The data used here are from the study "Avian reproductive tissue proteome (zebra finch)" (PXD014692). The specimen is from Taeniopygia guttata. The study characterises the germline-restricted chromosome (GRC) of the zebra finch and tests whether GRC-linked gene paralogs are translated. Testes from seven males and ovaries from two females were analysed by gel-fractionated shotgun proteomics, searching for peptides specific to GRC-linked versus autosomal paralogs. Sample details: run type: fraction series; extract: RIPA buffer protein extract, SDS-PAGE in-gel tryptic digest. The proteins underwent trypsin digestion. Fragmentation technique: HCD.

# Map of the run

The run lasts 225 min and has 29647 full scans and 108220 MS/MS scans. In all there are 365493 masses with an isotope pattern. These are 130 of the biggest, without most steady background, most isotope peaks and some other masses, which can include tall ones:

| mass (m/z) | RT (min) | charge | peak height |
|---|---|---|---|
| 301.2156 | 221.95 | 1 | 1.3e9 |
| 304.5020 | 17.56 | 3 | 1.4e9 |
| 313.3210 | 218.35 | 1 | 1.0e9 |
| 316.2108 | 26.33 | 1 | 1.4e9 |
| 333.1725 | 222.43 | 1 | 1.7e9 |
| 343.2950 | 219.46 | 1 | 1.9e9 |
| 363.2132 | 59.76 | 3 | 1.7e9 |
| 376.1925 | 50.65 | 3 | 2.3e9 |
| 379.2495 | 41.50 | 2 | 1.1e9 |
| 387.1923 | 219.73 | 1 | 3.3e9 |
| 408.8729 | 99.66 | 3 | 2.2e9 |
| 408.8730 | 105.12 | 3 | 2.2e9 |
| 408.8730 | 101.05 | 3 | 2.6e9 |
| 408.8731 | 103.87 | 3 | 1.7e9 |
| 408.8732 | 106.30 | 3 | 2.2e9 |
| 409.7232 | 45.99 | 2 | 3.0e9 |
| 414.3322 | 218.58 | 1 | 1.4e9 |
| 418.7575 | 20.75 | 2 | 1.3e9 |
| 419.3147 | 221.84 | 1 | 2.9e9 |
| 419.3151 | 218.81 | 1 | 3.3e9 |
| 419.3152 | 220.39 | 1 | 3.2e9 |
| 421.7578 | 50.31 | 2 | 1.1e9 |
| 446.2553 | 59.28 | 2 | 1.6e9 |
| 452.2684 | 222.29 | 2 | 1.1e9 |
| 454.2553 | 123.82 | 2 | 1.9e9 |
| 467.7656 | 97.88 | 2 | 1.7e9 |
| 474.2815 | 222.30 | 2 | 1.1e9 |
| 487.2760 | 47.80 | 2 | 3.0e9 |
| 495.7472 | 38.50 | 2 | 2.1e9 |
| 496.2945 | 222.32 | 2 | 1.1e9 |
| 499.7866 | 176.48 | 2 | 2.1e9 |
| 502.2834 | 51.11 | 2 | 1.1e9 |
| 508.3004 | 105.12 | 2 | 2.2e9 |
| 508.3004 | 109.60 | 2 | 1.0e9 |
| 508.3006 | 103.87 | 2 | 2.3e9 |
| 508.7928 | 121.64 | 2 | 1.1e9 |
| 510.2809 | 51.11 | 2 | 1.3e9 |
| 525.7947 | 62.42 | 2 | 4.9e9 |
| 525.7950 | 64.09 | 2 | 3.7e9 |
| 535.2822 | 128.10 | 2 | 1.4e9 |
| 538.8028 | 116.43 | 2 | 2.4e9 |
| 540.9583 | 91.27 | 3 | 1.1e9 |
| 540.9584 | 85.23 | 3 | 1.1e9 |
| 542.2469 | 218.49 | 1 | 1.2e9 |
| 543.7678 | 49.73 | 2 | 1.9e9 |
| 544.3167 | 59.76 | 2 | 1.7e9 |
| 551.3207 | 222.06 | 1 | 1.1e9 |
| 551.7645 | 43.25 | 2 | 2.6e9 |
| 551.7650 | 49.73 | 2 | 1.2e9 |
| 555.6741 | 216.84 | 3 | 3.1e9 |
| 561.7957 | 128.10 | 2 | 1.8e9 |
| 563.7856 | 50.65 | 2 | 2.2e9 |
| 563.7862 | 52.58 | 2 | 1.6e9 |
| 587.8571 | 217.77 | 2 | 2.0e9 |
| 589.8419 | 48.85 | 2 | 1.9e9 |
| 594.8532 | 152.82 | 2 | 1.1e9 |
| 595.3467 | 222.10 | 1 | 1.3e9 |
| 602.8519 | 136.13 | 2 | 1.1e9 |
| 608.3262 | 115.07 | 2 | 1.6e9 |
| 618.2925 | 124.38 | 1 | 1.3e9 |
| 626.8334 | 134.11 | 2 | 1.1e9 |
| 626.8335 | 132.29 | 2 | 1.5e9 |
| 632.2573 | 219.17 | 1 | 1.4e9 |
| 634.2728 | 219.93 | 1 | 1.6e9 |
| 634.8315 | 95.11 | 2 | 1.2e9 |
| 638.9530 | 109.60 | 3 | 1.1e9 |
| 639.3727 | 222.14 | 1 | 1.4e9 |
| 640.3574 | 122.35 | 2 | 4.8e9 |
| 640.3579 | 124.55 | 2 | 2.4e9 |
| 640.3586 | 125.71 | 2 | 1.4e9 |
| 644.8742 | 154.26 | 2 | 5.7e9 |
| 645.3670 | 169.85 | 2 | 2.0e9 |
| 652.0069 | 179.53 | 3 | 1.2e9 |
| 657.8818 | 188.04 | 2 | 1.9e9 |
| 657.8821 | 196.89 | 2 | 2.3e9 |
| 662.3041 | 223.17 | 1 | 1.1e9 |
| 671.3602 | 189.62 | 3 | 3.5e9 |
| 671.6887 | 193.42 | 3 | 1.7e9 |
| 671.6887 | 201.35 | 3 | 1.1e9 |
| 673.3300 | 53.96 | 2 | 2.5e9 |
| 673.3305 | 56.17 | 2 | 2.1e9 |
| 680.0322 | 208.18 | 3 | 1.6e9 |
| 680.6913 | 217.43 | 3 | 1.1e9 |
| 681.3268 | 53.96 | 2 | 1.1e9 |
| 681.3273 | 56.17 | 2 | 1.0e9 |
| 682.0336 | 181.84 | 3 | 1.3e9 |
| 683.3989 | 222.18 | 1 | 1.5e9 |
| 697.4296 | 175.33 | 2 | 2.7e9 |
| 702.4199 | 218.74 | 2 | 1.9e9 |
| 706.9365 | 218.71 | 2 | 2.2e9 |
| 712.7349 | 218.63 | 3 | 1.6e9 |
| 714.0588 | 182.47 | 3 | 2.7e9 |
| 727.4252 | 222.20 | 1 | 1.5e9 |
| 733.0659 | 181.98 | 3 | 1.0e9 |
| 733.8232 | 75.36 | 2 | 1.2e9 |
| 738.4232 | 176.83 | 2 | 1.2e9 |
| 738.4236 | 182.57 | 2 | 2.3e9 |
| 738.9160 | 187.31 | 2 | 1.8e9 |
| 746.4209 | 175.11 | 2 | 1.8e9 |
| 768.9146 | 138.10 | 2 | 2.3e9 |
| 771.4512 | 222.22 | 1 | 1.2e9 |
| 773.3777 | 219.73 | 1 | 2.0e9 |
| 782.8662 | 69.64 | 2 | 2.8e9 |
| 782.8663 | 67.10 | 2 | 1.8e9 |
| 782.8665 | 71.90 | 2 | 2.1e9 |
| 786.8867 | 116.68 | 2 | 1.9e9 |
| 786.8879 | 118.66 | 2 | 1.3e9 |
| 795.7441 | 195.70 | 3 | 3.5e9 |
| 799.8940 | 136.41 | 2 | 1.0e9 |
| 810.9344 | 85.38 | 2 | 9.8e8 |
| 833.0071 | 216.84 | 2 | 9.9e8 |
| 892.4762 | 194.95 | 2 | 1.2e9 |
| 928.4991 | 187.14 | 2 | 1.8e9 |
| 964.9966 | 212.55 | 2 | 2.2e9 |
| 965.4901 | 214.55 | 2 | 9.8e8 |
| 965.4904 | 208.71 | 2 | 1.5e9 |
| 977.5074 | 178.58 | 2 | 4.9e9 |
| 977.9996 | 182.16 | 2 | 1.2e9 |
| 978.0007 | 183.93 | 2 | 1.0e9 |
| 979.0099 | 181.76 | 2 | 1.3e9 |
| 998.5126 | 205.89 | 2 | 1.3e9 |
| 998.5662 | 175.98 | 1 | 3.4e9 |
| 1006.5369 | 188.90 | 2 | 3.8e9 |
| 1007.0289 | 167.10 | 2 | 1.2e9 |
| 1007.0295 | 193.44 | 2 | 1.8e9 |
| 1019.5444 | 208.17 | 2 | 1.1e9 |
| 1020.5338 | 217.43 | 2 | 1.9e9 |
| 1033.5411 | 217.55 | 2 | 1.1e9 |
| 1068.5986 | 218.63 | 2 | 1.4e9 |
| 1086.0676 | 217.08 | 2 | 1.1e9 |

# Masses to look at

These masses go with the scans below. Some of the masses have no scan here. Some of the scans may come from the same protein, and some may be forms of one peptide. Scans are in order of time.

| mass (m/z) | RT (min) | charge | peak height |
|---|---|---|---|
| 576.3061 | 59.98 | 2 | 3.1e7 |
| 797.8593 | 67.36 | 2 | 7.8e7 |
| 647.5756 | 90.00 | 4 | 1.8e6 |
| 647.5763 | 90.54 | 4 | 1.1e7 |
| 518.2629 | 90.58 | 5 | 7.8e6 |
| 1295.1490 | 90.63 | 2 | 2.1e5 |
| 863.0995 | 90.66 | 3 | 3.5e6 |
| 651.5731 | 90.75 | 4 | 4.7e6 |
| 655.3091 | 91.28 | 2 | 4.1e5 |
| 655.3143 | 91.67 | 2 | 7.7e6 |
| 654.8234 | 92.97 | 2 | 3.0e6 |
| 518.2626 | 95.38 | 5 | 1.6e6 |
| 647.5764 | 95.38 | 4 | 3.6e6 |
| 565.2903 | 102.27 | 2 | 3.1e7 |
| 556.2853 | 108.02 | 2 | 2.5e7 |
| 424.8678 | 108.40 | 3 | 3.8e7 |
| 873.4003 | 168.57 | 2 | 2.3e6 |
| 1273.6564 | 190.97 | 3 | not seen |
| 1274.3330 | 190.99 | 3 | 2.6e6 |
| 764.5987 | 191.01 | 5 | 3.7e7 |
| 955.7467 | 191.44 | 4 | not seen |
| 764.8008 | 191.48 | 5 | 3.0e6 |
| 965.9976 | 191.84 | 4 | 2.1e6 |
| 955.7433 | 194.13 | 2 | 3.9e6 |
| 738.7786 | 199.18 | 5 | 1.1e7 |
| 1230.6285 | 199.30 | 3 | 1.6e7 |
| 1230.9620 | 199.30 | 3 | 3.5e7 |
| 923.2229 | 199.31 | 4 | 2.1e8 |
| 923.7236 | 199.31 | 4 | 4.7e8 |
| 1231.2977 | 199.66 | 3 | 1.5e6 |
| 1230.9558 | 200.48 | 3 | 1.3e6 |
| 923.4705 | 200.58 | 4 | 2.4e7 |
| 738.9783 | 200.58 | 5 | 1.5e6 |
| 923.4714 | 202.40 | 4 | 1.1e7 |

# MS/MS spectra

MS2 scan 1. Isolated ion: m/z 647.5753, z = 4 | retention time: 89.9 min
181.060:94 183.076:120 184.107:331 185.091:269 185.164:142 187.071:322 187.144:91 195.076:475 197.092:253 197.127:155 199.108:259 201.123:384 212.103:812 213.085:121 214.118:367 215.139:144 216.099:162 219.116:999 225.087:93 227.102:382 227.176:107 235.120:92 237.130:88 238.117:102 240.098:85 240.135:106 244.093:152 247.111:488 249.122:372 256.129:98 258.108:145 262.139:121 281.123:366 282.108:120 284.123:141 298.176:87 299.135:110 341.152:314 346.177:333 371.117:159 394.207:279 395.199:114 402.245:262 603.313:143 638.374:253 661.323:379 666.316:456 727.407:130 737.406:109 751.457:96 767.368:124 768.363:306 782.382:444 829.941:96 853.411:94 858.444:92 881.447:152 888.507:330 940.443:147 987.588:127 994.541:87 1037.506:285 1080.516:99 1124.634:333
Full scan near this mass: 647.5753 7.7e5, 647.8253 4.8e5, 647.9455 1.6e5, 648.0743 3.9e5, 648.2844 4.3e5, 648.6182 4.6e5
Matched peaks:
402.245	y4
638.374	y6
751.457	y7
888.507	y8
987.588	y9
1124.634	y10
737.406	y13(2+)
829.941	y15(2+)
858.444	y16(2+)
247.111	b2
346.177	b3
219.116	a2
244.093	EGG internal
284.123	EGP internal
Putative peptide: M(ox)VVNEGPEGGQSVYHVHLHVLGGR
Probability: 0.90

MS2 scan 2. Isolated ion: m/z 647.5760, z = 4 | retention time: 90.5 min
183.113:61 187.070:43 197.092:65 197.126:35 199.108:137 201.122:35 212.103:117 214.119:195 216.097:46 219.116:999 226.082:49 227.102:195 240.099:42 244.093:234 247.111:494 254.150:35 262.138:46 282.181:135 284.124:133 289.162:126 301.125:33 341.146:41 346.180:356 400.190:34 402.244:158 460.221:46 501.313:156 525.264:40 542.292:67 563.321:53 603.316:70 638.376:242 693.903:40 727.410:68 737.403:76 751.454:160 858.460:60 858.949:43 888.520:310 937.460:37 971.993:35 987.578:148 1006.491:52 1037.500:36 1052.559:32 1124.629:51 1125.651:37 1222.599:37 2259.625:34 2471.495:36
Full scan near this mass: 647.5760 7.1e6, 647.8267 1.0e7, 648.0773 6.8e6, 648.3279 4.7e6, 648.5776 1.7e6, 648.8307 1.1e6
The same precursor as scan 1. Shared peaks include that scan's y4, y6, y7, y8, y9, y10, y13(2+) and y16(2+).
Matched peaks:
289.162	y3
402.244	y4
501.313	y5
638.376	y6
751.454	y7
888.520	y8
987.578	y9
1124.629	y10
693.903	y12(2+)
737.403	y13(2+)
858.460	y16(2+)
247.111	b2
346.180	b3
460.221	b4
183.113	b2-CH4SO
282.181	b3-CH4SO
525.264	b5-CH4SO
219.116	a2
187.070	EG internal
199.108	PE-CO internal
214.119	VN internal
216.097	QS internal
226.082	NE-H2O internal
227.102	PE internal
244.093	NE internal
284.124	EGP internal
341.146	GPEG internal
Putative peptide: M(ox)VVNEGPEGGQSVYHVHLHVLGGR
Probability: 0.99

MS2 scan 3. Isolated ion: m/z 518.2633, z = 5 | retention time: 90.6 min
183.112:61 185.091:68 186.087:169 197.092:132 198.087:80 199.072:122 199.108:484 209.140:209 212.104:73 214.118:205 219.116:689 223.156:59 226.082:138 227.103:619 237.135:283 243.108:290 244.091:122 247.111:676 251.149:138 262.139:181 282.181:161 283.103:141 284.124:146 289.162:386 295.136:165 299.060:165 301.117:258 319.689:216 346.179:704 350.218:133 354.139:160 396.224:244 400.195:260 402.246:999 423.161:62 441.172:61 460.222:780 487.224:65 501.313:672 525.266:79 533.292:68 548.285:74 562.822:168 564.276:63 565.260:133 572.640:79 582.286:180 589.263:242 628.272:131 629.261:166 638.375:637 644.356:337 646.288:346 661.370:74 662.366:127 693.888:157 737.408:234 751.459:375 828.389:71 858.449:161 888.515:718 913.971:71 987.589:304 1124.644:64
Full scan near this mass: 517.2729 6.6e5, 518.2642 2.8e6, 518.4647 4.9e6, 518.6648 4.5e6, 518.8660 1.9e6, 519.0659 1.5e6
The same neutral mass as scan 2, at another charge and at about the same time. Shared peaks include scan 2's y6, y7, y8, y9, y10, y12(2+), y13(2+) and y16(2+).
Matched peaks:
289.162	y3
402.246	y4
501.313	y5
638.375	y6
319.689	y6(2+)
751.459	y7
888.515	y8
987.589	y9
1124.644	y10
562.822	y10(2+)
644.356	y11(2+)
693.888	y12(2+)
737.408	y13(2+)
858.449	y16(2+)
572.640	y16(3+)
247.111	b2
346.179	b3
460.222	b4
589.263	b5
646.288	b6
913.971	y17-H2O(2+)
183.112	b2-CH4SO
282.181	b3-CH4SO
396.224	b4-CH4SO
525.266	b5-CH4SO
582.286	b6-CH4SO
628.272	b6-H2O
629.261	b6-NH3
219.116	a2
186.087	GQ internal
199.108	PE-CO internal
209.140	HV-CO internal
214.118	VN internal
223.156	HL-CO internal
226.082	NE-H2O internal
227.103	PE internal
237.135	HV internal
243.108	GGQ internal
244.091	NE internal
251.149	HL internal
284.124	EGP internal
350.218	VHL internal
400.195	VYH internal
Putative peptide: M(ox)VVNEGPEGGQSVYHVHLHVLGGR
Probability: 0.99

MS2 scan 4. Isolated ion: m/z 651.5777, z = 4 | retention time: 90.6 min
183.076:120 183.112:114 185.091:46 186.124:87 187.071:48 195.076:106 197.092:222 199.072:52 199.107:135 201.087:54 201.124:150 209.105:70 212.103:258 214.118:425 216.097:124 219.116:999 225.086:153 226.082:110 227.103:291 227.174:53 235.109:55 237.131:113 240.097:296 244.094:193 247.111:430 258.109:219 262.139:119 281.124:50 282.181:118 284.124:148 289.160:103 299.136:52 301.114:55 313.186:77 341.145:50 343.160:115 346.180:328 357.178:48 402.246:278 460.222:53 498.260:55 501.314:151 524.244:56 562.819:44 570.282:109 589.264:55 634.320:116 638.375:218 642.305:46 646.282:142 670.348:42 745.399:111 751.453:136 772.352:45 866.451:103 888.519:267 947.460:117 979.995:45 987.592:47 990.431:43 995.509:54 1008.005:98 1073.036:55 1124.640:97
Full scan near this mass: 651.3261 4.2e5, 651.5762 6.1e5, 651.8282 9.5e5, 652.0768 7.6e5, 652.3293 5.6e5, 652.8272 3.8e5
Matched peaks: nothing assigned
Putative peptide: no reliable match

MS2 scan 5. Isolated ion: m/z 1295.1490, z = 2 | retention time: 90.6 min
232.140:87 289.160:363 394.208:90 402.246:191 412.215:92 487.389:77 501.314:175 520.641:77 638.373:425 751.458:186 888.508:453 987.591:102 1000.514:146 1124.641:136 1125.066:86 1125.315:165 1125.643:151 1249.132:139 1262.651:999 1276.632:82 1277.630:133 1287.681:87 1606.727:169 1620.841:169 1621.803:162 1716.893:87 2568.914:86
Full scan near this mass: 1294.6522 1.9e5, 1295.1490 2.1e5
Matched peaks:
232.140	y2
289.160	y3
402.246	y4
501.314	y5
638.373	y6
751.458	y7
888.508	y8
987.591	y9
1124.641	y10
1125.643	y10 13C
Putative peptide: M(ox)VVNEGPEGGQSVYHVHLHVLGGR as its M+2 isotope
Probability: 0.55
Runners-up: M(ox)VVNEGPEGGQ(deam)SVYHVHLHVLGGR as its M+1 isotope (prob. 0.30)
The 1 Da shift has two readings: isotope or deamidation.

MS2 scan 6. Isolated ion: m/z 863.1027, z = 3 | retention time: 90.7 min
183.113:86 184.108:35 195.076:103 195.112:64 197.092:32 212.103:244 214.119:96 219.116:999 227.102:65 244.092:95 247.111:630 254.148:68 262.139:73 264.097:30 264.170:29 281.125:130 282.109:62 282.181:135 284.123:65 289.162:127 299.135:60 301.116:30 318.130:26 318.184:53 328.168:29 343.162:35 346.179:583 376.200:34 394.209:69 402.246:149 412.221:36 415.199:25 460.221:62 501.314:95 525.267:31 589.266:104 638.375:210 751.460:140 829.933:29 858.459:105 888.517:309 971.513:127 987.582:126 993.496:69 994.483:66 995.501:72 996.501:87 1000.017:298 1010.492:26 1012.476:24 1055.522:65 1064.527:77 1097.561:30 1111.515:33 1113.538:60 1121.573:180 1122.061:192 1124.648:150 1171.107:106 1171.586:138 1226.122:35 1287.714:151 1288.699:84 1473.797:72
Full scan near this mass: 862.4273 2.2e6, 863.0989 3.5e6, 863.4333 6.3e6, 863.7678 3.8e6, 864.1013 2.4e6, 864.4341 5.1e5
Same neutral mass as scan 3, at another charge and at about the same time. Recurring here: that scan's y4, y5, y6, y7, y8, y9, y10 and y16(2+).
Matched peaks:
289.162	y3
402.246	y4
501.314	y5
638.375	y6
751.460	y7
888.517	y8
987.582	y9
1124.648	y10
1287.714	y11
1473.797	y13
829.933	y15(2+)
858.459	y16(2+)
971.513	y18(2+)
1000.017	y19(2+)
1064.527	y20(2+)
1121.573	y21(2+)
1171.107	y22(2+)
247.111	b2
346.179	b3
460.221	b4
589.266	b5
1055.522	y20-H2O(2+)
183.113	b2-CH4SO
282.181	b3-CH4SO
328.168	b3-H2O
525.267	b5-CH4SO
219.116	a2
318.184	a3
214.119	VN internal
227.102	PE internal
244.092	NE internal
284.123	EGP internal
301.116	NEG internal
343.162	VNE internal
Putative peptide: M(ox)VVNEGPEGGQSVYHVHLHVLGGR
Probability: 0.99

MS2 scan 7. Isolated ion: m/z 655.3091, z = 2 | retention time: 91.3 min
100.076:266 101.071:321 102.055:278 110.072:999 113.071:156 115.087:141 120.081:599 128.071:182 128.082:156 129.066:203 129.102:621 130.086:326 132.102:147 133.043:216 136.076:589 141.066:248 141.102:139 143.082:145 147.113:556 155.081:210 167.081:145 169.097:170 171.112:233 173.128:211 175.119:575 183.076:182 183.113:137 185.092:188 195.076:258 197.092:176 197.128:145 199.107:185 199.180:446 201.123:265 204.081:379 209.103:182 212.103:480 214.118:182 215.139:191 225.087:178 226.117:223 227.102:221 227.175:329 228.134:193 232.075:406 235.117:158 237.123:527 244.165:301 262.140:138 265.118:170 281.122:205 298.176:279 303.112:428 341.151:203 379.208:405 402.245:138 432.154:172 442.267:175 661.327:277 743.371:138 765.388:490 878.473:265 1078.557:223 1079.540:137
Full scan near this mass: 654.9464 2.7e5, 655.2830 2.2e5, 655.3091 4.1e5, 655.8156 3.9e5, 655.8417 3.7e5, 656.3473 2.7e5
Matched peaks:
175.119	y1
379.208	y3
765.388	y7
878.473	y8
1078.557	y10
232.075	b2
303.112	b3
432.154	b4
133.043	a1
204.081	a2
102.055	immonium E
120.081	immonium F
Putative peptide: C(cam)AAELGLTN(deam)GFR
Probability: 0.98

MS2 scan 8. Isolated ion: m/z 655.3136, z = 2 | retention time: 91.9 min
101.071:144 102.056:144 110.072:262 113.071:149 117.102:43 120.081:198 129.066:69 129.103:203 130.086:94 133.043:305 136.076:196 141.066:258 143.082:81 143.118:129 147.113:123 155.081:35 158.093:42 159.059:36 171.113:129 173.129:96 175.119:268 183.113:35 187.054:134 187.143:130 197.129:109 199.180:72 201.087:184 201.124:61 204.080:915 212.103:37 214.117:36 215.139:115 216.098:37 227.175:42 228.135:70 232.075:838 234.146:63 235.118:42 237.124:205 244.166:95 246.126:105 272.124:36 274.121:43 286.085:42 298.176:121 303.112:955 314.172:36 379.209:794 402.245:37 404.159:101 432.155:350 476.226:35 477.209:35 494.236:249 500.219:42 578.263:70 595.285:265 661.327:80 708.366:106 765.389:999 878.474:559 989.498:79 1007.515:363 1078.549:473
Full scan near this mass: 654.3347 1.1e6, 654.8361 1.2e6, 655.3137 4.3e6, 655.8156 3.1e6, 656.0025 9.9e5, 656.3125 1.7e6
Same precursor as scan 7. Recurring here: scan 7's b2, b3, b4, y1, y3, y7, y8 and y10.
Matched peaks:
175.119	y1
379.209	y3
494.236	y4
595.285	y5
708.366	y6
765.389	y7
878.474	y8
1007.515	y9
1078.549	y10
232.075	b2
303.112	b3
432.155	b4
158.093	y1-NH3
476.226	y4-H2O
477.209	y4-NH3
578.263	y5-NH3
989.498	y9-H2O
133.043	a1
204.080	a2
404.159	a4
143.082	AA internal
143.118	LG-CO internal
171.113	LG internal
187.143	LT-CO internal
197.129	LT-H2O internal
201.087	AE internal
215.139	LT internal
272.124	AAE internal
314.172	AEL internal
102.056	immonium E
120.081	immonium F
Putative peptide: C(cam)AAELGLTN(deam)GFR
Probability: 0.99

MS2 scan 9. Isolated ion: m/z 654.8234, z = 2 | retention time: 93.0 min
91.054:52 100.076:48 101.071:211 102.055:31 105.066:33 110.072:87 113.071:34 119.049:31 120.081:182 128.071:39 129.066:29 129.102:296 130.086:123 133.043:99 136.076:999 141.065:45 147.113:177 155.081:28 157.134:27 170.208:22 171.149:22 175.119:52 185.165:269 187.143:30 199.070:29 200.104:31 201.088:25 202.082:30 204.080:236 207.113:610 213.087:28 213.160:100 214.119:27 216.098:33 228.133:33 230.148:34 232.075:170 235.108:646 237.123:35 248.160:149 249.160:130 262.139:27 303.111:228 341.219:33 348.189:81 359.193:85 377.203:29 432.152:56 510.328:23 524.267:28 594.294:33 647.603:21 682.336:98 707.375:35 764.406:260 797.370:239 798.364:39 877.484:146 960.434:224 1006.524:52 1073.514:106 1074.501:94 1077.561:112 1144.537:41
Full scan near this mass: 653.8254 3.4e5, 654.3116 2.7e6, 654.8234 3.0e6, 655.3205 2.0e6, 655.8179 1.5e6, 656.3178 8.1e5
Relative to scan 7, this peptide measures about 0.97 Da lighter. Shared peaks include that scan's b2, b3, b4 and y1. Shifted by that mass: that scan's y7 to 764.406, y8 to 877.484.
Matched peaks:
175.119	y1
594.294	y5
707.375	y6
764.406	y7
877.484	y8
1006.524	y9
1077.561	y10
232.075	b2
303.111	b3
432.152	b4
798.364	b8-H2O
133.043	a1
204.080	a2
102.055	immonium E
120.081	immonium F
Putative peptide: C(cam)AAELGLTNGFR
Probability: 0.99
Likely also present: YALYDASFETK (2+), giving y1 147.113, b2 235.108, y2 248.160, b3 348.189, y3 377.203, y4 524.267, y6 682.336, y9 1073.514, y10 1144.537

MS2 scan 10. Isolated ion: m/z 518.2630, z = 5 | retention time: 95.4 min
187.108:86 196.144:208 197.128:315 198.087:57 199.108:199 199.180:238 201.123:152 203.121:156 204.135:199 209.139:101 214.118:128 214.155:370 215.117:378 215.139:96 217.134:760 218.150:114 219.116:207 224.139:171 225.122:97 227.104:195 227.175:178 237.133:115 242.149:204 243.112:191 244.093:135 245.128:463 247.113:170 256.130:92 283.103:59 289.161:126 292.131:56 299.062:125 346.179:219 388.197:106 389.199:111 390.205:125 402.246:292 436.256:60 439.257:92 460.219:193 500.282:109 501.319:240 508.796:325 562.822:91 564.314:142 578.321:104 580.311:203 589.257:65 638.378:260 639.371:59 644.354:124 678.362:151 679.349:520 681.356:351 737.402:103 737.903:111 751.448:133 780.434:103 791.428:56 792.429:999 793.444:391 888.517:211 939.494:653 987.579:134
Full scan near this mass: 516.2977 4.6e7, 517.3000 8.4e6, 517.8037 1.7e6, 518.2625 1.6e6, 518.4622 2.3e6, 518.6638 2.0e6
The same precursor as scan 3, but 5 min later. Shared peaks include scan 3's y5, y6, y7, y8, y9, y10(2+), y11(2+) and y13(2+).
Matched peaks:
289.161	y3
402.246	y4
501.319	y5
638.378	y6
751.448	y7
888.517	y8
987.579	y9
562.822	y10(2+)
644.354	y11(2+)
737.402	y13(2+)
247.113	b2
346.179	b3
460.219	b4
589.257	b5
215.117	y2-NH3
436.256	y8-NH3(2+)
792.429	y14-H2O(2+)
219.116	a2
244.093	EGG internal
737.903	y13(2+) 13C
Putative peptide: M(ox)VVNEGPEGGQSVYHVHLHVLGGR
Probability: 0.99

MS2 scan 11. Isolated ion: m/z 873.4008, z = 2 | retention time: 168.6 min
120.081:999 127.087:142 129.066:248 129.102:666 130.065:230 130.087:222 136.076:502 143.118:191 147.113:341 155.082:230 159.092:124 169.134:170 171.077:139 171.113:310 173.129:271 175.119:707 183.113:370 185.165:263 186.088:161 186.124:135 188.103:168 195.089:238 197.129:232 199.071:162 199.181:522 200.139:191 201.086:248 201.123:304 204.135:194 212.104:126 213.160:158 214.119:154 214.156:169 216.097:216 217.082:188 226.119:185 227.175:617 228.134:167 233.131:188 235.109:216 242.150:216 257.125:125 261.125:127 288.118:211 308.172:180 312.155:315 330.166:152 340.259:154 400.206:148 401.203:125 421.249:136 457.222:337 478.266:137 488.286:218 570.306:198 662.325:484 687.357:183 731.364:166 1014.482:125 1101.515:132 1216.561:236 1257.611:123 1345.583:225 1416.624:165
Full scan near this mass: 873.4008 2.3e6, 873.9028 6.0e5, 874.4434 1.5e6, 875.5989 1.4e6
Matched peaks:
400.206	y3
457.222	y4
570.306	y5
1014.482	y9
1101.515	y10
1216.561	y11
1345.583	y12
1416.624	y13
201.123	b2
330.166	b3
401.203	b4
183.113	b2-H2O
312.155	b3-H2O
173.129	a2
Putative peptide: LSEAEDSDESLLGHLM
Probability: 0.99

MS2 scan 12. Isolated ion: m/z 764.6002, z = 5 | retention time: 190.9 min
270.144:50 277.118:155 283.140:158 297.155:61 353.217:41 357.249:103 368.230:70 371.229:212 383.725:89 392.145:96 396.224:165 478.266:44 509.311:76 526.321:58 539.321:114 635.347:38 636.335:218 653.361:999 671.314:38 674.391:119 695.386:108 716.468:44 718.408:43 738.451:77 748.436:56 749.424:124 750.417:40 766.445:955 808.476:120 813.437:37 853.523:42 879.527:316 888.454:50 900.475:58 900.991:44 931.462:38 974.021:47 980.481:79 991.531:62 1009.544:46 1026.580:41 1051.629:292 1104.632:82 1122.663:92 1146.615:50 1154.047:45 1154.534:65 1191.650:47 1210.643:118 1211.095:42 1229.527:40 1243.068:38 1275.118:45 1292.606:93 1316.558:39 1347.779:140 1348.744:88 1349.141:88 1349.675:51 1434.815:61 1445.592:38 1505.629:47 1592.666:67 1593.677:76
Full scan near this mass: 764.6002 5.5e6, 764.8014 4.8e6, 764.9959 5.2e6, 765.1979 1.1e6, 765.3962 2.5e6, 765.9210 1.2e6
Matched peaks:
357.249	y3
716.468	y6
853.523	y7
1051.629	y9
526.321	y9(2+)
1122.663	y10
1347.779	y12
674.391	y12(2+)
1434.815	y13
974.021	y17(2+)
1009.544	y18(2+)
888.454	y23(3+)
931.462	y24(3+)
980.481	y25(3+)
371.229	b3
539.321	b5
653.361	b6
766.445	b7
383.725	b7(2+)
879.527	b8
353.217	b3-H2O
635.347	b6-H2O
636.335	b6-NH3
748.436	b7-H2O
749.424	b7-NH3
738.451	a7
270.144	APT internal
277.118	FE internal
283.140	PAN internal
297.155	PQA internal
392.145	FED internal
396.224	IPAN internal
509.311	PANII internal
695.386	PTHFLV internal
Putative peptide: KEIPANIIFEDEQC(cam)LAFHDISPQAPTHFLVIPK as its M+1 isotope
Probability: 0.90
Runners-up: KEIPANIIFEDEQ(deam)C(cam)LAFHDISPQAPTHFLVIPK (prob. 0.10)
The 1 Da shift has two readings: isotope or deamidation.

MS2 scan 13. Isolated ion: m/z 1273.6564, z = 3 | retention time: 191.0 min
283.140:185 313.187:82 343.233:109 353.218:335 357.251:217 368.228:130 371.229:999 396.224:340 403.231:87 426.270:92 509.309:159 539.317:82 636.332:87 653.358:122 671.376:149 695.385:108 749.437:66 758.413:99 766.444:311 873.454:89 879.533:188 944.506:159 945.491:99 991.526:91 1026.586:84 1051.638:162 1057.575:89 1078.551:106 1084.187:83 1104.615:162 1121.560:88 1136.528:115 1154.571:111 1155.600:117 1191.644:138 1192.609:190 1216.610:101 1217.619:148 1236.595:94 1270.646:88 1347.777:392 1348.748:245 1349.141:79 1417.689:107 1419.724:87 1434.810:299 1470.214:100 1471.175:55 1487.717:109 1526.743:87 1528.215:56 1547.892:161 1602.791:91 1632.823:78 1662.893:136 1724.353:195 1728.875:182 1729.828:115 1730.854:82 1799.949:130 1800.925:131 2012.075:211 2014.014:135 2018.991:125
Matched peaks:
357.251	y3
1051.638	y9
1347.777	y12
1434.810	y13
1547.892	y14
1662.893	y15
1799.949	y16
1470.214	y25(2+)
1526.743	y26(2+)
1724.353	y30(2+)
371.229	b3
539.317	b5
653.358	b6
766.444	b7
879.533	b8
1026.586	b9
1270.646	b11
2018.991	b17
1057.575	y19-NH3(2+)
353.218	b3-H2O
636.332	b6-NH3
343.233	a3
283.140	PAN internal
396.224	IPAN internal
509.309	PANII internal
695.385	PTHFLV internal
Putative peptide: KEIPANIIFEDEQC(cam)LAFHDISPQAPTHFLVIPK as its M+1 isotope
Probability: 0.70
Runners-up: KEIPANIIFEDEQ(deam)C(cam)LAFHDISPQAPTHFLVIPK (prob. 0.20)
The 1 Da shift has two readings: isotope or deamidation.

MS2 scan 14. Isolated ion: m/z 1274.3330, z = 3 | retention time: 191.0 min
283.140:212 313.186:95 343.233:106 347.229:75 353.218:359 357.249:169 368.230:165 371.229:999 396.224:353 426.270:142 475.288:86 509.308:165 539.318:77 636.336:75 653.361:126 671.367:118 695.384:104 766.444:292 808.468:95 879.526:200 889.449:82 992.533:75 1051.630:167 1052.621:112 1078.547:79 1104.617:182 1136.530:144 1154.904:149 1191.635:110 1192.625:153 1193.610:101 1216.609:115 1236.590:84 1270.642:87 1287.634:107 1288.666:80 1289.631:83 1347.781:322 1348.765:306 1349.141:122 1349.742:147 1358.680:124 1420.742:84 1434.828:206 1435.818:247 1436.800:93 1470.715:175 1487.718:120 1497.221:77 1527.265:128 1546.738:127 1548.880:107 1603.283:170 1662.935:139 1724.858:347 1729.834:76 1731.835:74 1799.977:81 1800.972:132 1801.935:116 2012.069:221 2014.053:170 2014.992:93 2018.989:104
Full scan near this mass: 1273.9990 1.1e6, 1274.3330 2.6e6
Matched peaks:
357.249	y3
1051.630	y9
1347.781	y12
1662.935	y15
1799.977	y16
1470.715	y25(2+)
1527.265	y26(2+)
1724.858	y30(2+)
371.229	b3
539.318	b5
653.361	b6
766.444	b7
879.526	b8
1136.530	b19(2+)
1236.590	b21(2+)
1349.141	b23(2+)
1731.835	b30(2+)
353.218	b3-H2O
636.336	b6-NH3
343.233	a3
283.140	PAN internal
396.224	IPAN internal
509.308	PANII internal
695.384	PTHFLV internal
1800.972	y16 13C
Putative peptide: KEIPANIIFEDEQ(deam)C(cam)LAFHDISPQAPTHFLVIPK as its M+2 isotope
Probability: 0.90

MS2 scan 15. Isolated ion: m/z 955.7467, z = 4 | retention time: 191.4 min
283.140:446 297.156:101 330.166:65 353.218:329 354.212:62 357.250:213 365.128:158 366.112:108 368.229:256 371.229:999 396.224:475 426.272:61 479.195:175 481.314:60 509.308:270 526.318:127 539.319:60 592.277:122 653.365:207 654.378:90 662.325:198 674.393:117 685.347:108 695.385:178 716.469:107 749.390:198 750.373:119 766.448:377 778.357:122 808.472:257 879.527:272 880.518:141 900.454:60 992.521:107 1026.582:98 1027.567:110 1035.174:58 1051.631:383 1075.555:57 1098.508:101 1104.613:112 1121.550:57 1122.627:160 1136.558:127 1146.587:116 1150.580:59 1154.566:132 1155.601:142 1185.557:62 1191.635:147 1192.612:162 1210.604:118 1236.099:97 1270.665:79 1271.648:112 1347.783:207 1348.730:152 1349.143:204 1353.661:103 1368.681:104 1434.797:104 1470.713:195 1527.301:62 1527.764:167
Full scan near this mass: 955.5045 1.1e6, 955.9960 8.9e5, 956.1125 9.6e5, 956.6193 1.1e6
Matched peaks:
357.250	y3
716.469	y6
1051.631	y9
526.318	y9(2+)
1347.783	y12
674.393	y12(2+)
1434.797	y13
371.229	b3
539.319	b5
653.365	b6
766.448	b7
879.527	b8
1270.665	b11
1527.764	b13
1236.099	b21(2+)
1121.550	b29(3+)
1154.566	b30(3+)
353.218	b3-H2O
283.140	PAN internal
297.156	PQA internal
396.224	IPAN internal
509.308	PANII internal
695.385	PTHFLV internal
Putative peptide: KEIPANIIFEDEQC(cam)LAFHDISPQAPTHFLVIPK as its M+2 isotope
Probability: 0.85

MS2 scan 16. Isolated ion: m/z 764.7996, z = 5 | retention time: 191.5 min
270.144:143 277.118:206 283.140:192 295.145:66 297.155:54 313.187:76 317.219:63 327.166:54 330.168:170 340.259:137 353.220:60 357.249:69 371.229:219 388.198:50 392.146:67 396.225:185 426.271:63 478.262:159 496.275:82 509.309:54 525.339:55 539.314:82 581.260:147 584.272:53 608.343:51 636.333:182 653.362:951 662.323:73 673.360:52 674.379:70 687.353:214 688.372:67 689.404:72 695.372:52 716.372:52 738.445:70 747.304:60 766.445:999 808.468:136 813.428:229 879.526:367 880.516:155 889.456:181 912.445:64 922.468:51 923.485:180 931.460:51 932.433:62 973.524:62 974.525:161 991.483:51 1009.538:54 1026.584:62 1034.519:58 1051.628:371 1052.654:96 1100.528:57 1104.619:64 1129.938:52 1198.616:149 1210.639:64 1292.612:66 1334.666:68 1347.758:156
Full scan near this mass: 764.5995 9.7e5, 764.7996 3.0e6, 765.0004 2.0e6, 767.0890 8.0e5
Matched peaks:
357.249	y3
1051.628	y9
1347.758	y12
1009.538	y18(2+)
673.360	y18(3+)
931.460	y24(3+)
371.229	b3
539.314	b5
653.362	b6
766.445	b7
879.526	b8
1026.584	b9
353.220	b3-H2O
636.333	b6-NH3
738.445	a7
270.144	APT internal
277.118	FE internal
283.140	PAN internal
297.155	PQA internal
392.146	FED internal
396.225	IPAN internal
509.309	PANII internal
Putative peptide: KEIPANIIFEDEQC(cam)LAFHDISPQAPTHFLVIPK as its M+2 isotope
Probability: 0.85

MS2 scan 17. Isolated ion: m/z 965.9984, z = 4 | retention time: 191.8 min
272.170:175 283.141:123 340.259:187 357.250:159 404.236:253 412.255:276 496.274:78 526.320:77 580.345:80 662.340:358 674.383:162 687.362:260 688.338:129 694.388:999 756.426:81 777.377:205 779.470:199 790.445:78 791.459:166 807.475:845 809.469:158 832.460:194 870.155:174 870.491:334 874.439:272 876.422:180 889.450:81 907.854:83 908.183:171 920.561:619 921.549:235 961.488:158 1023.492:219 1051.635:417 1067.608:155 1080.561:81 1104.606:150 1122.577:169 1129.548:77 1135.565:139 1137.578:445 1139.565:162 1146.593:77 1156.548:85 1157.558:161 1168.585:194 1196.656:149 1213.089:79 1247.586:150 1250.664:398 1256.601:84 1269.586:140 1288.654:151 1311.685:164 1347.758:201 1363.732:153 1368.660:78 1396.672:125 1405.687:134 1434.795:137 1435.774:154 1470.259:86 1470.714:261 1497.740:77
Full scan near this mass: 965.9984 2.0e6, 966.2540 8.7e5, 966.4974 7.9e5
Matched peaks: nothing assigned
Putative peptide: unassigned

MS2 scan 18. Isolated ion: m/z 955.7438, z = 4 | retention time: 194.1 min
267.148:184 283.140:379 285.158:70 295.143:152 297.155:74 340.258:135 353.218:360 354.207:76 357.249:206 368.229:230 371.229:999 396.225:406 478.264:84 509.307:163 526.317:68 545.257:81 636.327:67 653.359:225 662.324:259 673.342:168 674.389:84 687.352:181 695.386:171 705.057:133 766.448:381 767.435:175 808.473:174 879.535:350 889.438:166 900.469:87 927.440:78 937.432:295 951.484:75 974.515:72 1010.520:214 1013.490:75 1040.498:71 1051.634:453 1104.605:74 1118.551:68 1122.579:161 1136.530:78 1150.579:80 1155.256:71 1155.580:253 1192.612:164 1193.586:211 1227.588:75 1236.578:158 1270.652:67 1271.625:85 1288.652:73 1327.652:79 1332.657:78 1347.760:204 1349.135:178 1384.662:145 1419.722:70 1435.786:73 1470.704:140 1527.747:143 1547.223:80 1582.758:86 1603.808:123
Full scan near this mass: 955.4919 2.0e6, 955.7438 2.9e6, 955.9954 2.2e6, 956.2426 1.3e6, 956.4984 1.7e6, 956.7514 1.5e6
Matched peaks:
357.249	y3
1051.634	y9
526.317	y9(2+)
1347.760	y12
674.389	y12(2+)
1332.657	y23(2+)
1470.704	y25(2+)
371.229	b3
653.359	b6
766.448	b7
879.535	b8
1270.652	b11
1136.530	b19(2+)
1236.578	b21(2+)
1349.135	b23(2+)
1384.662	b24(2+)
1192.612	b31(3+)
353.218	b3-H2O
354.207	b3-NH3
636.327	b6-NH3
1227.588	b21-H2O(2+)
283.140	PAN internal
297.155	PQA internal
396.225	IPAN internal
509.307	PANII internal
695.386	PTHFLV internal
Putative peptide: KEIPANIIFEDEQ(deam)C(cam)LAFHDISPQAPTHFLVIPK as its M+1 isotope
Probability: 0.85

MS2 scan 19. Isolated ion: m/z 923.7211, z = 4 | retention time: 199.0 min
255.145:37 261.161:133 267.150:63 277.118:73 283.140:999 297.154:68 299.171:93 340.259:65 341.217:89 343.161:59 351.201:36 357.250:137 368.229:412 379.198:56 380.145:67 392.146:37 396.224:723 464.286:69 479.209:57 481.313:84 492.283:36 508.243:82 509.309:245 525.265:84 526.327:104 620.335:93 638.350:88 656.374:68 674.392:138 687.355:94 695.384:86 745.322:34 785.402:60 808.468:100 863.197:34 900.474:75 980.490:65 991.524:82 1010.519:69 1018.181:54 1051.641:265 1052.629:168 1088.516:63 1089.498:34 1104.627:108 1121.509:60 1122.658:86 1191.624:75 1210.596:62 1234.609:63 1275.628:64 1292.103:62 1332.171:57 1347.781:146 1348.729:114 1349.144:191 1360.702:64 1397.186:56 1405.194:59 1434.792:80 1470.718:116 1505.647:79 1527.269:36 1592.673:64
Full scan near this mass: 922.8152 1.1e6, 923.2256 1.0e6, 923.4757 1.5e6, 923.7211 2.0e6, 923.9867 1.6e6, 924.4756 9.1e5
Matched peaks:
357.250	y3
1051.641	y9
526.327	y9(2+)
1122.658	y10
1347.781	y12
674.392	y12(2+)
1434.792	y13
1397.186	y24(2+)
1470.718	y25(2+)
1527.269	y26(2+)
525.265	b5
638.350	b6
508.243	b5-NH3
620.335	b6-H2O
1010.519	b9-NH3
283.140	PAN internal
297.154	PQA internal
299.171	ANI internal
341.217	NII internal
392.146	FED internal
396.224	IPAN internal
509.309	PANII internal
656.374	PANIIF internal
695.384	PTHFLV internal
Putative peptide: EIPANIIFEDEQ(deam)C(cam)LAFHDISPQAPTHFLVIPK as its M+1 isotope
Probability: 0.45
Runners-up: EIPANIIFEDEQC(cam)LAFHDISPQAPTHFLVIPK as its M+2 isotope (prob. 0.45)
The 1 Da shift has two readings: isotope or deamidation.

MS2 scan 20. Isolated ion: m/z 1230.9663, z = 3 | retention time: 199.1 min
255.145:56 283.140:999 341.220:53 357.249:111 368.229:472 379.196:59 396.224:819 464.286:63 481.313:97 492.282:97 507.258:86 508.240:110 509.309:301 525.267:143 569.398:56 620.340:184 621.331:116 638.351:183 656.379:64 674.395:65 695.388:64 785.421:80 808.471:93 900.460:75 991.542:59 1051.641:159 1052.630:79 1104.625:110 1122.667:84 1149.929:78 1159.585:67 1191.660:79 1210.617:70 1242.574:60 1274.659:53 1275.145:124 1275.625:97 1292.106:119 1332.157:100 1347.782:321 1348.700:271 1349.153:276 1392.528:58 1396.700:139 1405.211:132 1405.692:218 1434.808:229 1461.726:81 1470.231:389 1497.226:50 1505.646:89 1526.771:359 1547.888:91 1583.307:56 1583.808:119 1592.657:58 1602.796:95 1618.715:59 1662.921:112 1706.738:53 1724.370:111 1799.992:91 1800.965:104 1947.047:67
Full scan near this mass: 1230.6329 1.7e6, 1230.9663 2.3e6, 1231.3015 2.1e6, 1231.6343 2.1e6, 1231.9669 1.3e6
Matched peaks:
357.249	y3
569.398	y5
1051.641	y9
1122.667	y10
1347.782	y12
674.395	y12(2+)
1434.808	y13
1547.888	y14
1662.921	y15
1799.992	y16
1947.047	y17
1274.659	y22(2+)
1332.157	y23(2+)
1396.700	y24(2+)
1470.231	y25(2+)
1526.771	y26(2+)
1583.307	y27(2+)
1724.370	y30(2+)
525.267	b5
638.351	b6
1461.726	y25-NH3(2+)
507.258	b5-H2O
508.240	b5-NH3
620.340	b6-H2O
621.331	b6-NH3
1275.625	b22-H2O(2+)
283.140	PAN internal
341.220	NII internal
396.224	IPAN internal
509.309	PANII internal
656.379	PANIIF internal
695.388	PTHFLV internal
1583.808	y27(2+) 13C
Putative peptide: EIPANIIFEDEQC(cam)LAFHDISPQAPTHFLVIPK as its M+1 isotope
Probability: 0.99

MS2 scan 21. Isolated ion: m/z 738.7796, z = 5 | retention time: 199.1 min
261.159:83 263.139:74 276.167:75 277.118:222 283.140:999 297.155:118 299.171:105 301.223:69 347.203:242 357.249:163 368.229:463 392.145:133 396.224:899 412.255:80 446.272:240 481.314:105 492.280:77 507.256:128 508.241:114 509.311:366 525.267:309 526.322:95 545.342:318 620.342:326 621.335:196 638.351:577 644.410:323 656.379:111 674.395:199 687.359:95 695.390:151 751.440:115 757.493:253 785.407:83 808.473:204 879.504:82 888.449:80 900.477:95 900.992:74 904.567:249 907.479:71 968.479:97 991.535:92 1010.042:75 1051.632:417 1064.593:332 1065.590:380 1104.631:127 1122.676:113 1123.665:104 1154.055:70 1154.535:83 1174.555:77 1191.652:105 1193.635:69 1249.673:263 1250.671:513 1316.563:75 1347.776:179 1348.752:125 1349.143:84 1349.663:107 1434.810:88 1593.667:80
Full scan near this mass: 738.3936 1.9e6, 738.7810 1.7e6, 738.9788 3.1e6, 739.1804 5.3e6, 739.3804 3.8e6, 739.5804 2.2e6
Matched peaks:
357.249	y3
1051.632	y9
526.322	y9(2+)
1122.676	y10
1347.776	y12
674.395	y12(2+)
1434.810	y13
888.449	y23(3+)
525.267	b5
638.351	b6
751.440	b7
507.256	b5-H2O
508.241	b5-NH3
620.342	b6-H2O
283.140	PAN internal
297.155	PQA internal
299.171	ANI internal
392.145	FED internal
396.224	IPAN internal
412.255	ANII internal
509.311	PANII internal
656.379	PANIIF internal
695.390	PTHFLV internal
Putative peptide: EIPANIIFEDEQC(cam)LAFHDISPQAPTHFLVIPK
Probability: 0.90

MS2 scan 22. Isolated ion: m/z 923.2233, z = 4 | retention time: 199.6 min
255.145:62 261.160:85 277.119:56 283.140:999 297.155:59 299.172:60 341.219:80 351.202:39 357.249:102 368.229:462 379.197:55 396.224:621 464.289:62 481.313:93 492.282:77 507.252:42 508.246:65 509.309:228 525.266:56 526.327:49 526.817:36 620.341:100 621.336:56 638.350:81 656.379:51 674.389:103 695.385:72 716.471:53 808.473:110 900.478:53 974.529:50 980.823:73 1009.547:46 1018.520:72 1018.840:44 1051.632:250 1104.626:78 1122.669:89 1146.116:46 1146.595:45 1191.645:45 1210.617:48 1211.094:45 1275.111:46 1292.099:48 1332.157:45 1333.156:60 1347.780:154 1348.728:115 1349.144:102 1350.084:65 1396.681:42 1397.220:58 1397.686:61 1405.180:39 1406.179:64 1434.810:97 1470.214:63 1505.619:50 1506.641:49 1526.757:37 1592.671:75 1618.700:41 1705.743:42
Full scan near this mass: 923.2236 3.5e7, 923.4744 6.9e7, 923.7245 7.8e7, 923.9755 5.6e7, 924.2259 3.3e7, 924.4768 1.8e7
The same neutral mass as scan 21, at another charge. Shared peaks include scan 21's b6, y3, y9, y9(2+), y10, y12, y12(2+) and y13.
Matched peaks:
357.249	y3
716.471	y6
1051.632	y9
526.327	y9(2+)
1122.669	y10
1347.780	y12
674.389	y12(2+)
1434.810	y13
900.478	y16(2+)
1009.547	y18(2+)
1146.116	y20(2+)
1332.157	y23(2+)
1396.681	y24(2+)
1470.214	y25(2+)
1526.757	y26(2+)
525.266	b5
638.350	b6
507.252	b5-H2O
508.246	b5-NH3
620.341	b6-H2O
621.336	b6-NH3
283.140	PAN internal
297.155	PQA internal
299.172	ANI internal
341.219	NII internal
396.224	IPAN internal
509.309	PANII internal
656.379	PANIIF internal
695.385	PTHFLV internal
Putative peptide: EIPANIIFEDEQC(cam)LAFHDISPQAPTHFLVIPK
Probability: 0.90

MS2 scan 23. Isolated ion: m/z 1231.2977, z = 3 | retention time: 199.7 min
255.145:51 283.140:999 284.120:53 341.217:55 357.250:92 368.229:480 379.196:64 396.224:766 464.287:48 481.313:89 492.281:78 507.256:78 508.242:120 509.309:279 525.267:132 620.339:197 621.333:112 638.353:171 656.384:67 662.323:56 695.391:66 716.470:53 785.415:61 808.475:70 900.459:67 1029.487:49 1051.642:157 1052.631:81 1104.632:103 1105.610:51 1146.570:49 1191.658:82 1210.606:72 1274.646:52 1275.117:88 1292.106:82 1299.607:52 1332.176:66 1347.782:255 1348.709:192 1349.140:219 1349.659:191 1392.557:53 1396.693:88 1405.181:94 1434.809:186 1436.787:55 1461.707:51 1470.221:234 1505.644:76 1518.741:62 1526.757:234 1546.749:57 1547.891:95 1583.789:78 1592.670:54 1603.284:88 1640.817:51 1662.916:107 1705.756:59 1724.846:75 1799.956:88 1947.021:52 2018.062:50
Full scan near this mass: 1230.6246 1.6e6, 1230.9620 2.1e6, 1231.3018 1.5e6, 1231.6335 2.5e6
Matched peaks:
357.250	y3
716.470	y6
1051.642	y9
1347.782	y12
1434.809	y13
1547.891	y14
1662.916	y15
1799.956	y16
1947.021	y17
2018.062	y18
1274.646	y22(2+)
1332.176	y23(2+)
1396.693	y24(2+)
1470.221	y25(2+)
1526.757	y26(2+)
525.267	b5
638.353	b6
1461.707	y25-NH3(2+)
507.256	b5-H2O
508.242	b5-NH3
620.339	b6-H2O
621.333	b6-NH3
283.140	PAN internal
341.217	NII internal
396.224	IPAN internal
509.309	PANII internal
695.391	PTHFLV internal
Putative peptide: EIPANIIFEDEQC(cam)LAFHDISPQAPTHFLVIPK as its M+2 isotope
Probability: 0.99

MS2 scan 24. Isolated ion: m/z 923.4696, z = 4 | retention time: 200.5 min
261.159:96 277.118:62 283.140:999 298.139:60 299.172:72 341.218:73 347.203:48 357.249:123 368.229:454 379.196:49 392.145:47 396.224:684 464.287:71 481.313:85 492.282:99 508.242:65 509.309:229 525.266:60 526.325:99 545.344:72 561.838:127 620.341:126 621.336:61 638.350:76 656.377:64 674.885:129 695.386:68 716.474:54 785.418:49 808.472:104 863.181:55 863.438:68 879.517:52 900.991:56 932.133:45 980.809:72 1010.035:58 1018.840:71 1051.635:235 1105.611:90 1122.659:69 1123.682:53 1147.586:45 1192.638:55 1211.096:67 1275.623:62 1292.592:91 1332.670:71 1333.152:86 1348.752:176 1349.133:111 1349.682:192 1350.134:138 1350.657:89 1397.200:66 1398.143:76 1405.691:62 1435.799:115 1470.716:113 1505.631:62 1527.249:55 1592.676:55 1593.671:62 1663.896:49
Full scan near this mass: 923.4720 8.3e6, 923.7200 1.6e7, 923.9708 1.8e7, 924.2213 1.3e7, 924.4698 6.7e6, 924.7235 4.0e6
Relative to scan 22, this peptide measures about 0.99 Da heavier. The peaks in common include that scan's b5, b6, y3, y6, y9, y9(2+) and y10. Moved by the same mass, divided by the ion's charge: scan 22's y12 to 1348.752, y12(2+) to 674.885, y13 to 1435.799, y16(2+) to 900.991, y18(2+) to 1010.035.
Matched peaks:
357.249	y3
716.474	y6
1051.635	y9
526.325	y9(2+)
1122.659	y10
561.838	y10(2+)
1348.752	y12
674.885	y12(2+)
1435.799	y13
1663.896	y15
900.991	y16(2+)
1010.035	y18(2+)
1332.670	y23(2+)
1397.200	y24(2+)
1470.716	y25(2+)
980.809	y25(3+)
1527.249	y26(2+)
525.266	b5
638.350	b6
508.242	b5-NH3
620.341	b6-H2O
621.336	b6-NH3
283.140	PAN internal
298.139	PQ(deam)A internal
299.172	ANI internal
341.218	NII internal
392.145	FED internal
396.224	IPAN internal
509.309	PANII internal
656.377	PANIIF internal
695.386	PTHFLV internal
Putative peptide: EIPANIIFEDEQC(cam)LAFHDISPQ(deam)APTHFLVIPK
Probability: 0.90

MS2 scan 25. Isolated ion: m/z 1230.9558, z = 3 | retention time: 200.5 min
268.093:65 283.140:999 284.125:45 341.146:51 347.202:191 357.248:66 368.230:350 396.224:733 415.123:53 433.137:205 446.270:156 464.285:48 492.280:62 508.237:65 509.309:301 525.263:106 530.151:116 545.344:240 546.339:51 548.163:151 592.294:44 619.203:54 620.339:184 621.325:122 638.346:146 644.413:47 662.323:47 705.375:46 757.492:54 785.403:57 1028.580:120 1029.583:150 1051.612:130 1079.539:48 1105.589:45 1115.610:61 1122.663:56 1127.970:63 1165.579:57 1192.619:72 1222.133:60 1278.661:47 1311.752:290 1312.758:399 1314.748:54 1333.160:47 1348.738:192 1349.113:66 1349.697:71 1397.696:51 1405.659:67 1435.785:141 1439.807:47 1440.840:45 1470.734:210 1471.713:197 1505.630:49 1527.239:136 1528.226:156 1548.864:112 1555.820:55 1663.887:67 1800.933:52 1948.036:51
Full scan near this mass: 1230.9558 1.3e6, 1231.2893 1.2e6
Same neutral mass as scan 24, in a different charge state and at about the same time. Shared peaks include scan 24's y3, y9, y10, y12, y13, y15, y25(2+) and y26(2+).
Matched peaks:
357.248	y3
1051.612	y9
1122.663	y10
1348.738	y12
1435.785	y13
1548.864	y14
1663.887	y15
1800.933	y16
1948.036	y17
1470.734	y25(2+)
1527.239	y26(2+)
525.263	b5
638.346	b6
508.237	b5-NH3
620.339	b6-H2O
621.325	b6-NH3
283.140	PAN internal
396.224	IPAN internal
Putative peptide: EIPANIIFEDEQC(cam)LAFHDISPQ(deam)APTHFLVIPK
Probability: 0.90

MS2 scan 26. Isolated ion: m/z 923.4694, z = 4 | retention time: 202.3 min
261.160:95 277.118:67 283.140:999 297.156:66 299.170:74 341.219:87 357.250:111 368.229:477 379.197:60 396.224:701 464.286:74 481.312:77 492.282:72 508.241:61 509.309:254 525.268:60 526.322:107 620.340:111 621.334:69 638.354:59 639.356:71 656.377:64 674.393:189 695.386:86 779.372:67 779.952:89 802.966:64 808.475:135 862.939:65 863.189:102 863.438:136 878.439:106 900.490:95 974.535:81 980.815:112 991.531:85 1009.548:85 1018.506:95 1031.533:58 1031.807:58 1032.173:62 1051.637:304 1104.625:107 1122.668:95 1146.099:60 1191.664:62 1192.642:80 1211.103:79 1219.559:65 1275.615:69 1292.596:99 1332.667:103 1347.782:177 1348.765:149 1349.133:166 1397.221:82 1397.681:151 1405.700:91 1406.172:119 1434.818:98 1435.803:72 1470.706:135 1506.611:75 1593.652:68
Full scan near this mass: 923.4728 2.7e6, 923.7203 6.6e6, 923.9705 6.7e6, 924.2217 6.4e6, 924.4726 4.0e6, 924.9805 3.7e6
The same precursor as scan 24, but 2 min later. A modification may sit on another residue here, which would move the fragments between the two sites. The peaks in common include scan 24's b6, y3, y9, y9(2+), y10, y23(2+), y25(2+) and y25(3+).
Matched peaks:
357.250	y3
1051.637	y9
526.322	y9(2+)
1122.668	y10
1347.782	y12
674.393	y12(2+)
1434.818	y13
900.490	y16(2+)
1009.548	y18(2+)
1146.099	y20(2+)
1332.667	y23(2+)
1470.706	y25(2+)
980.815	y25(3+)
1018.506	y26(3+)
862.939	y30(4+)
525.268	b5
638.354	b6
508.241	b5-NH3
620.340	b6-H2O
621.334	b6-NH3
283.140	PAN internal
297.156	PQA internal
299.170	ANI internal
341.219	NII internal
396.224	IPAN internal
509.309	PANII internal
656.377	PANIIF internal
695.386	PTHFLV internal
863.189	y30(4+) 13C
863.438	y30(4+) 13C2
Putative peptide: EIPANIIFEDEQ(deam)C(cam)LAFHDISPQAPTHFLVIPK
Probability: 0.70
Runners-up: EIPANIIFEDEQC(cam)LAFHDISPQAPTHFLVIPK as its M+1 isotope (prob. 0.15)
The 1 Da shift has two readings: isotope or deamidation.

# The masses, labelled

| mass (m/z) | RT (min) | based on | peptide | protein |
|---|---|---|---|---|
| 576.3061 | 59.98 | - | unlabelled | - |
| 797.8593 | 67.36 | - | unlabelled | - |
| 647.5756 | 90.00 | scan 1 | M(ox)VVNEGPEGGQSVYHVHLHVLGGR | HIT domain-containing protein (B5G2M0) |
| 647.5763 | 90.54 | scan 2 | M(ox)VVNEGPEGGQSVYHVHLHVLGGR | HIT domain-containing protein (B5G2M0) |
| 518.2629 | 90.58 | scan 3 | M(ox)VVNEGPEGGQSVYHVHLHVLGGR | HIT domain-containing protein (B5G2M0) |
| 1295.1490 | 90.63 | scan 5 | M(ox)VVNEGPEGGQSVYHVHLHVLGGR as its M+2 isotope (uncertain) | HIT domain-containing protein (B5G2M0) |
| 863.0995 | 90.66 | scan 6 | M(ox)VVNEGPEGGQSVYHVHLHVLGGR | HIT domain-containing protein (B5G2M0) |
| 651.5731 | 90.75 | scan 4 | unlabelled | - |
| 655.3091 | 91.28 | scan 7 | C(cam)AAELGLTN(deam)GFR | HIT domain-containing protein (B5G2M0) |
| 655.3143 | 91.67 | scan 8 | C(cam)AAELGLTN(deam)GFR | HIT domain-containing protein (B5G2M0) |
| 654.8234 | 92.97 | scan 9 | C(cam)AAELGLTNGFR | HIT domain-containing protein (B5G2M0) |
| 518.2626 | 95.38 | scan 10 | M(ox)VVNEGPEGGQSVYHVHLHVLGGR | HIT domain-containing protein (B5G2M0) |
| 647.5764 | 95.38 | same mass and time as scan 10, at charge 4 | M(ox)VVNEGPEGGQSVYHVHLHVLGGR | HIT domain-containing protein (B5G2M0) |
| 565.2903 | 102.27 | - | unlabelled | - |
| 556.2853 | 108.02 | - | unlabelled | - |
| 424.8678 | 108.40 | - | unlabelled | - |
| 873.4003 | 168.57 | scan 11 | LSEAEDSDESLLGHLM | HIT domain-containing protein (B5G2M0) |
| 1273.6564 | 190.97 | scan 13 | KEIPANIIFEDEQC(cam)LAFHDISPQAPTHFLVIPK as its M+1 isotope (uncertain) | HIT domain-containing protein (B5G2M0) |
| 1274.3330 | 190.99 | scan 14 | KEIPANIIFEDEQ(deam)C(cam)LAFHDISPQAPTHFLVIPK as its M+2 isotope | HIT domain-containing protein (B5G2M0) |
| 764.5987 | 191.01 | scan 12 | KEIPANIIFEDEQC(cam)LAFHDISPQAPTHFLVIPK as its M+1 isotope | HIT domain-containing protein (B5G2M0) |
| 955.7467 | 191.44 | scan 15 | KEIPANIIFEDEQC(cam)LAFHDISPQAPTHFLVIPK as its M+2 isotope | HIT domain-containing protein (B5G2M0) |
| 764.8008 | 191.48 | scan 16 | KEIPANIIFEDEQC(cam)LAFHDISPQAPTHFLVIPK as its M+2 isotope | HIT domain-containing protein (B5G2M0) |
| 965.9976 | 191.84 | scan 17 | unlabelled | - |
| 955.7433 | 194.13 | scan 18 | KEIPANIIFEDEQ(deam)C(cam)LAFHDISPQAPTHFLVIPK as its M+1 isotope | HIT domain-containing protein (B5G2M0) |
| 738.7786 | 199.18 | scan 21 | EIPANIIFEDEQC(cam)LAFHDISPQAPTHFLVIPK | HIT domain-containing protein (B5G2M0) |
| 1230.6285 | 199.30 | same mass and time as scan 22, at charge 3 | EIPANIIFEDEQC(cam)LAFHDISPQAPTHFLVIPK | HIT domain-containing protein (B5G2M0) |
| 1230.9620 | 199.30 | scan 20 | EIPANIIFEDEQC(cam)LAFHDISPQAPTHFLVIPK as its M+1 isotope | HIT domain-containing protein (B5G2M0) |
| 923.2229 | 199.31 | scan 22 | EIPANIIFEDEQC(cam)LAFHDISPQAPTHFLVIPK | HIT domain-containing protein (B5G2M0) |
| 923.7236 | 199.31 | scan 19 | EIPANIIFEDEQ(deam)C(cam)LAFHDISPQAPTHFLVIPK as its M+1 isotope (uncertain) | HIT domain-containing protein (B5G2M0) |
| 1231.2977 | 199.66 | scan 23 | EIPANIIFEDEQC(cam)LAFHDISPQAPTHFLVIPK as its M+2 isotope | HIT domain-containing protein (B5G2M0) |
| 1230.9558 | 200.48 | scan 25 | EIPANIIFEDEQC(cam)LAFHDISPQ(deam)APTHFLVIPK | HIT domain-containing protein (B5G2M0) |
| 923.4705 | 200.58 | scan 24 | EIPANIIFEDEQC(cam)LAFHDISPQ(deam)APTHFLVIPK | HIT domain-containing protein (B5G2M0) |
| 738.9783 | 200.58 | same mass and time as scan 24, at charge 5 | EIPANIIFEDEQC(cam)LAFHDISPQ(deam)APTHFLVIPK | HIT domain-containing protein (B5G2M0) |
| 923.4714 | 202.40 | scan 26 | EIPANIIFEDEQ(deam)C(cam)LAFHDISPQAPTHFLVIPK (uncertain) | HIT domain-containing protein (B5G2M0) |

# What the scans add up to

- Scans 1, 2, 3, 5, 6, 7, 8, 9, 10, 11, 12, 13, 14, 15, 16, 18, 19, 20, 21, 22, 23, 24, 25 and 26: 5 peptides of HIT domain-containing protein (B5G2M0). These scans cover residues 25-57, 63-78 and 84-119 of its 126 residues.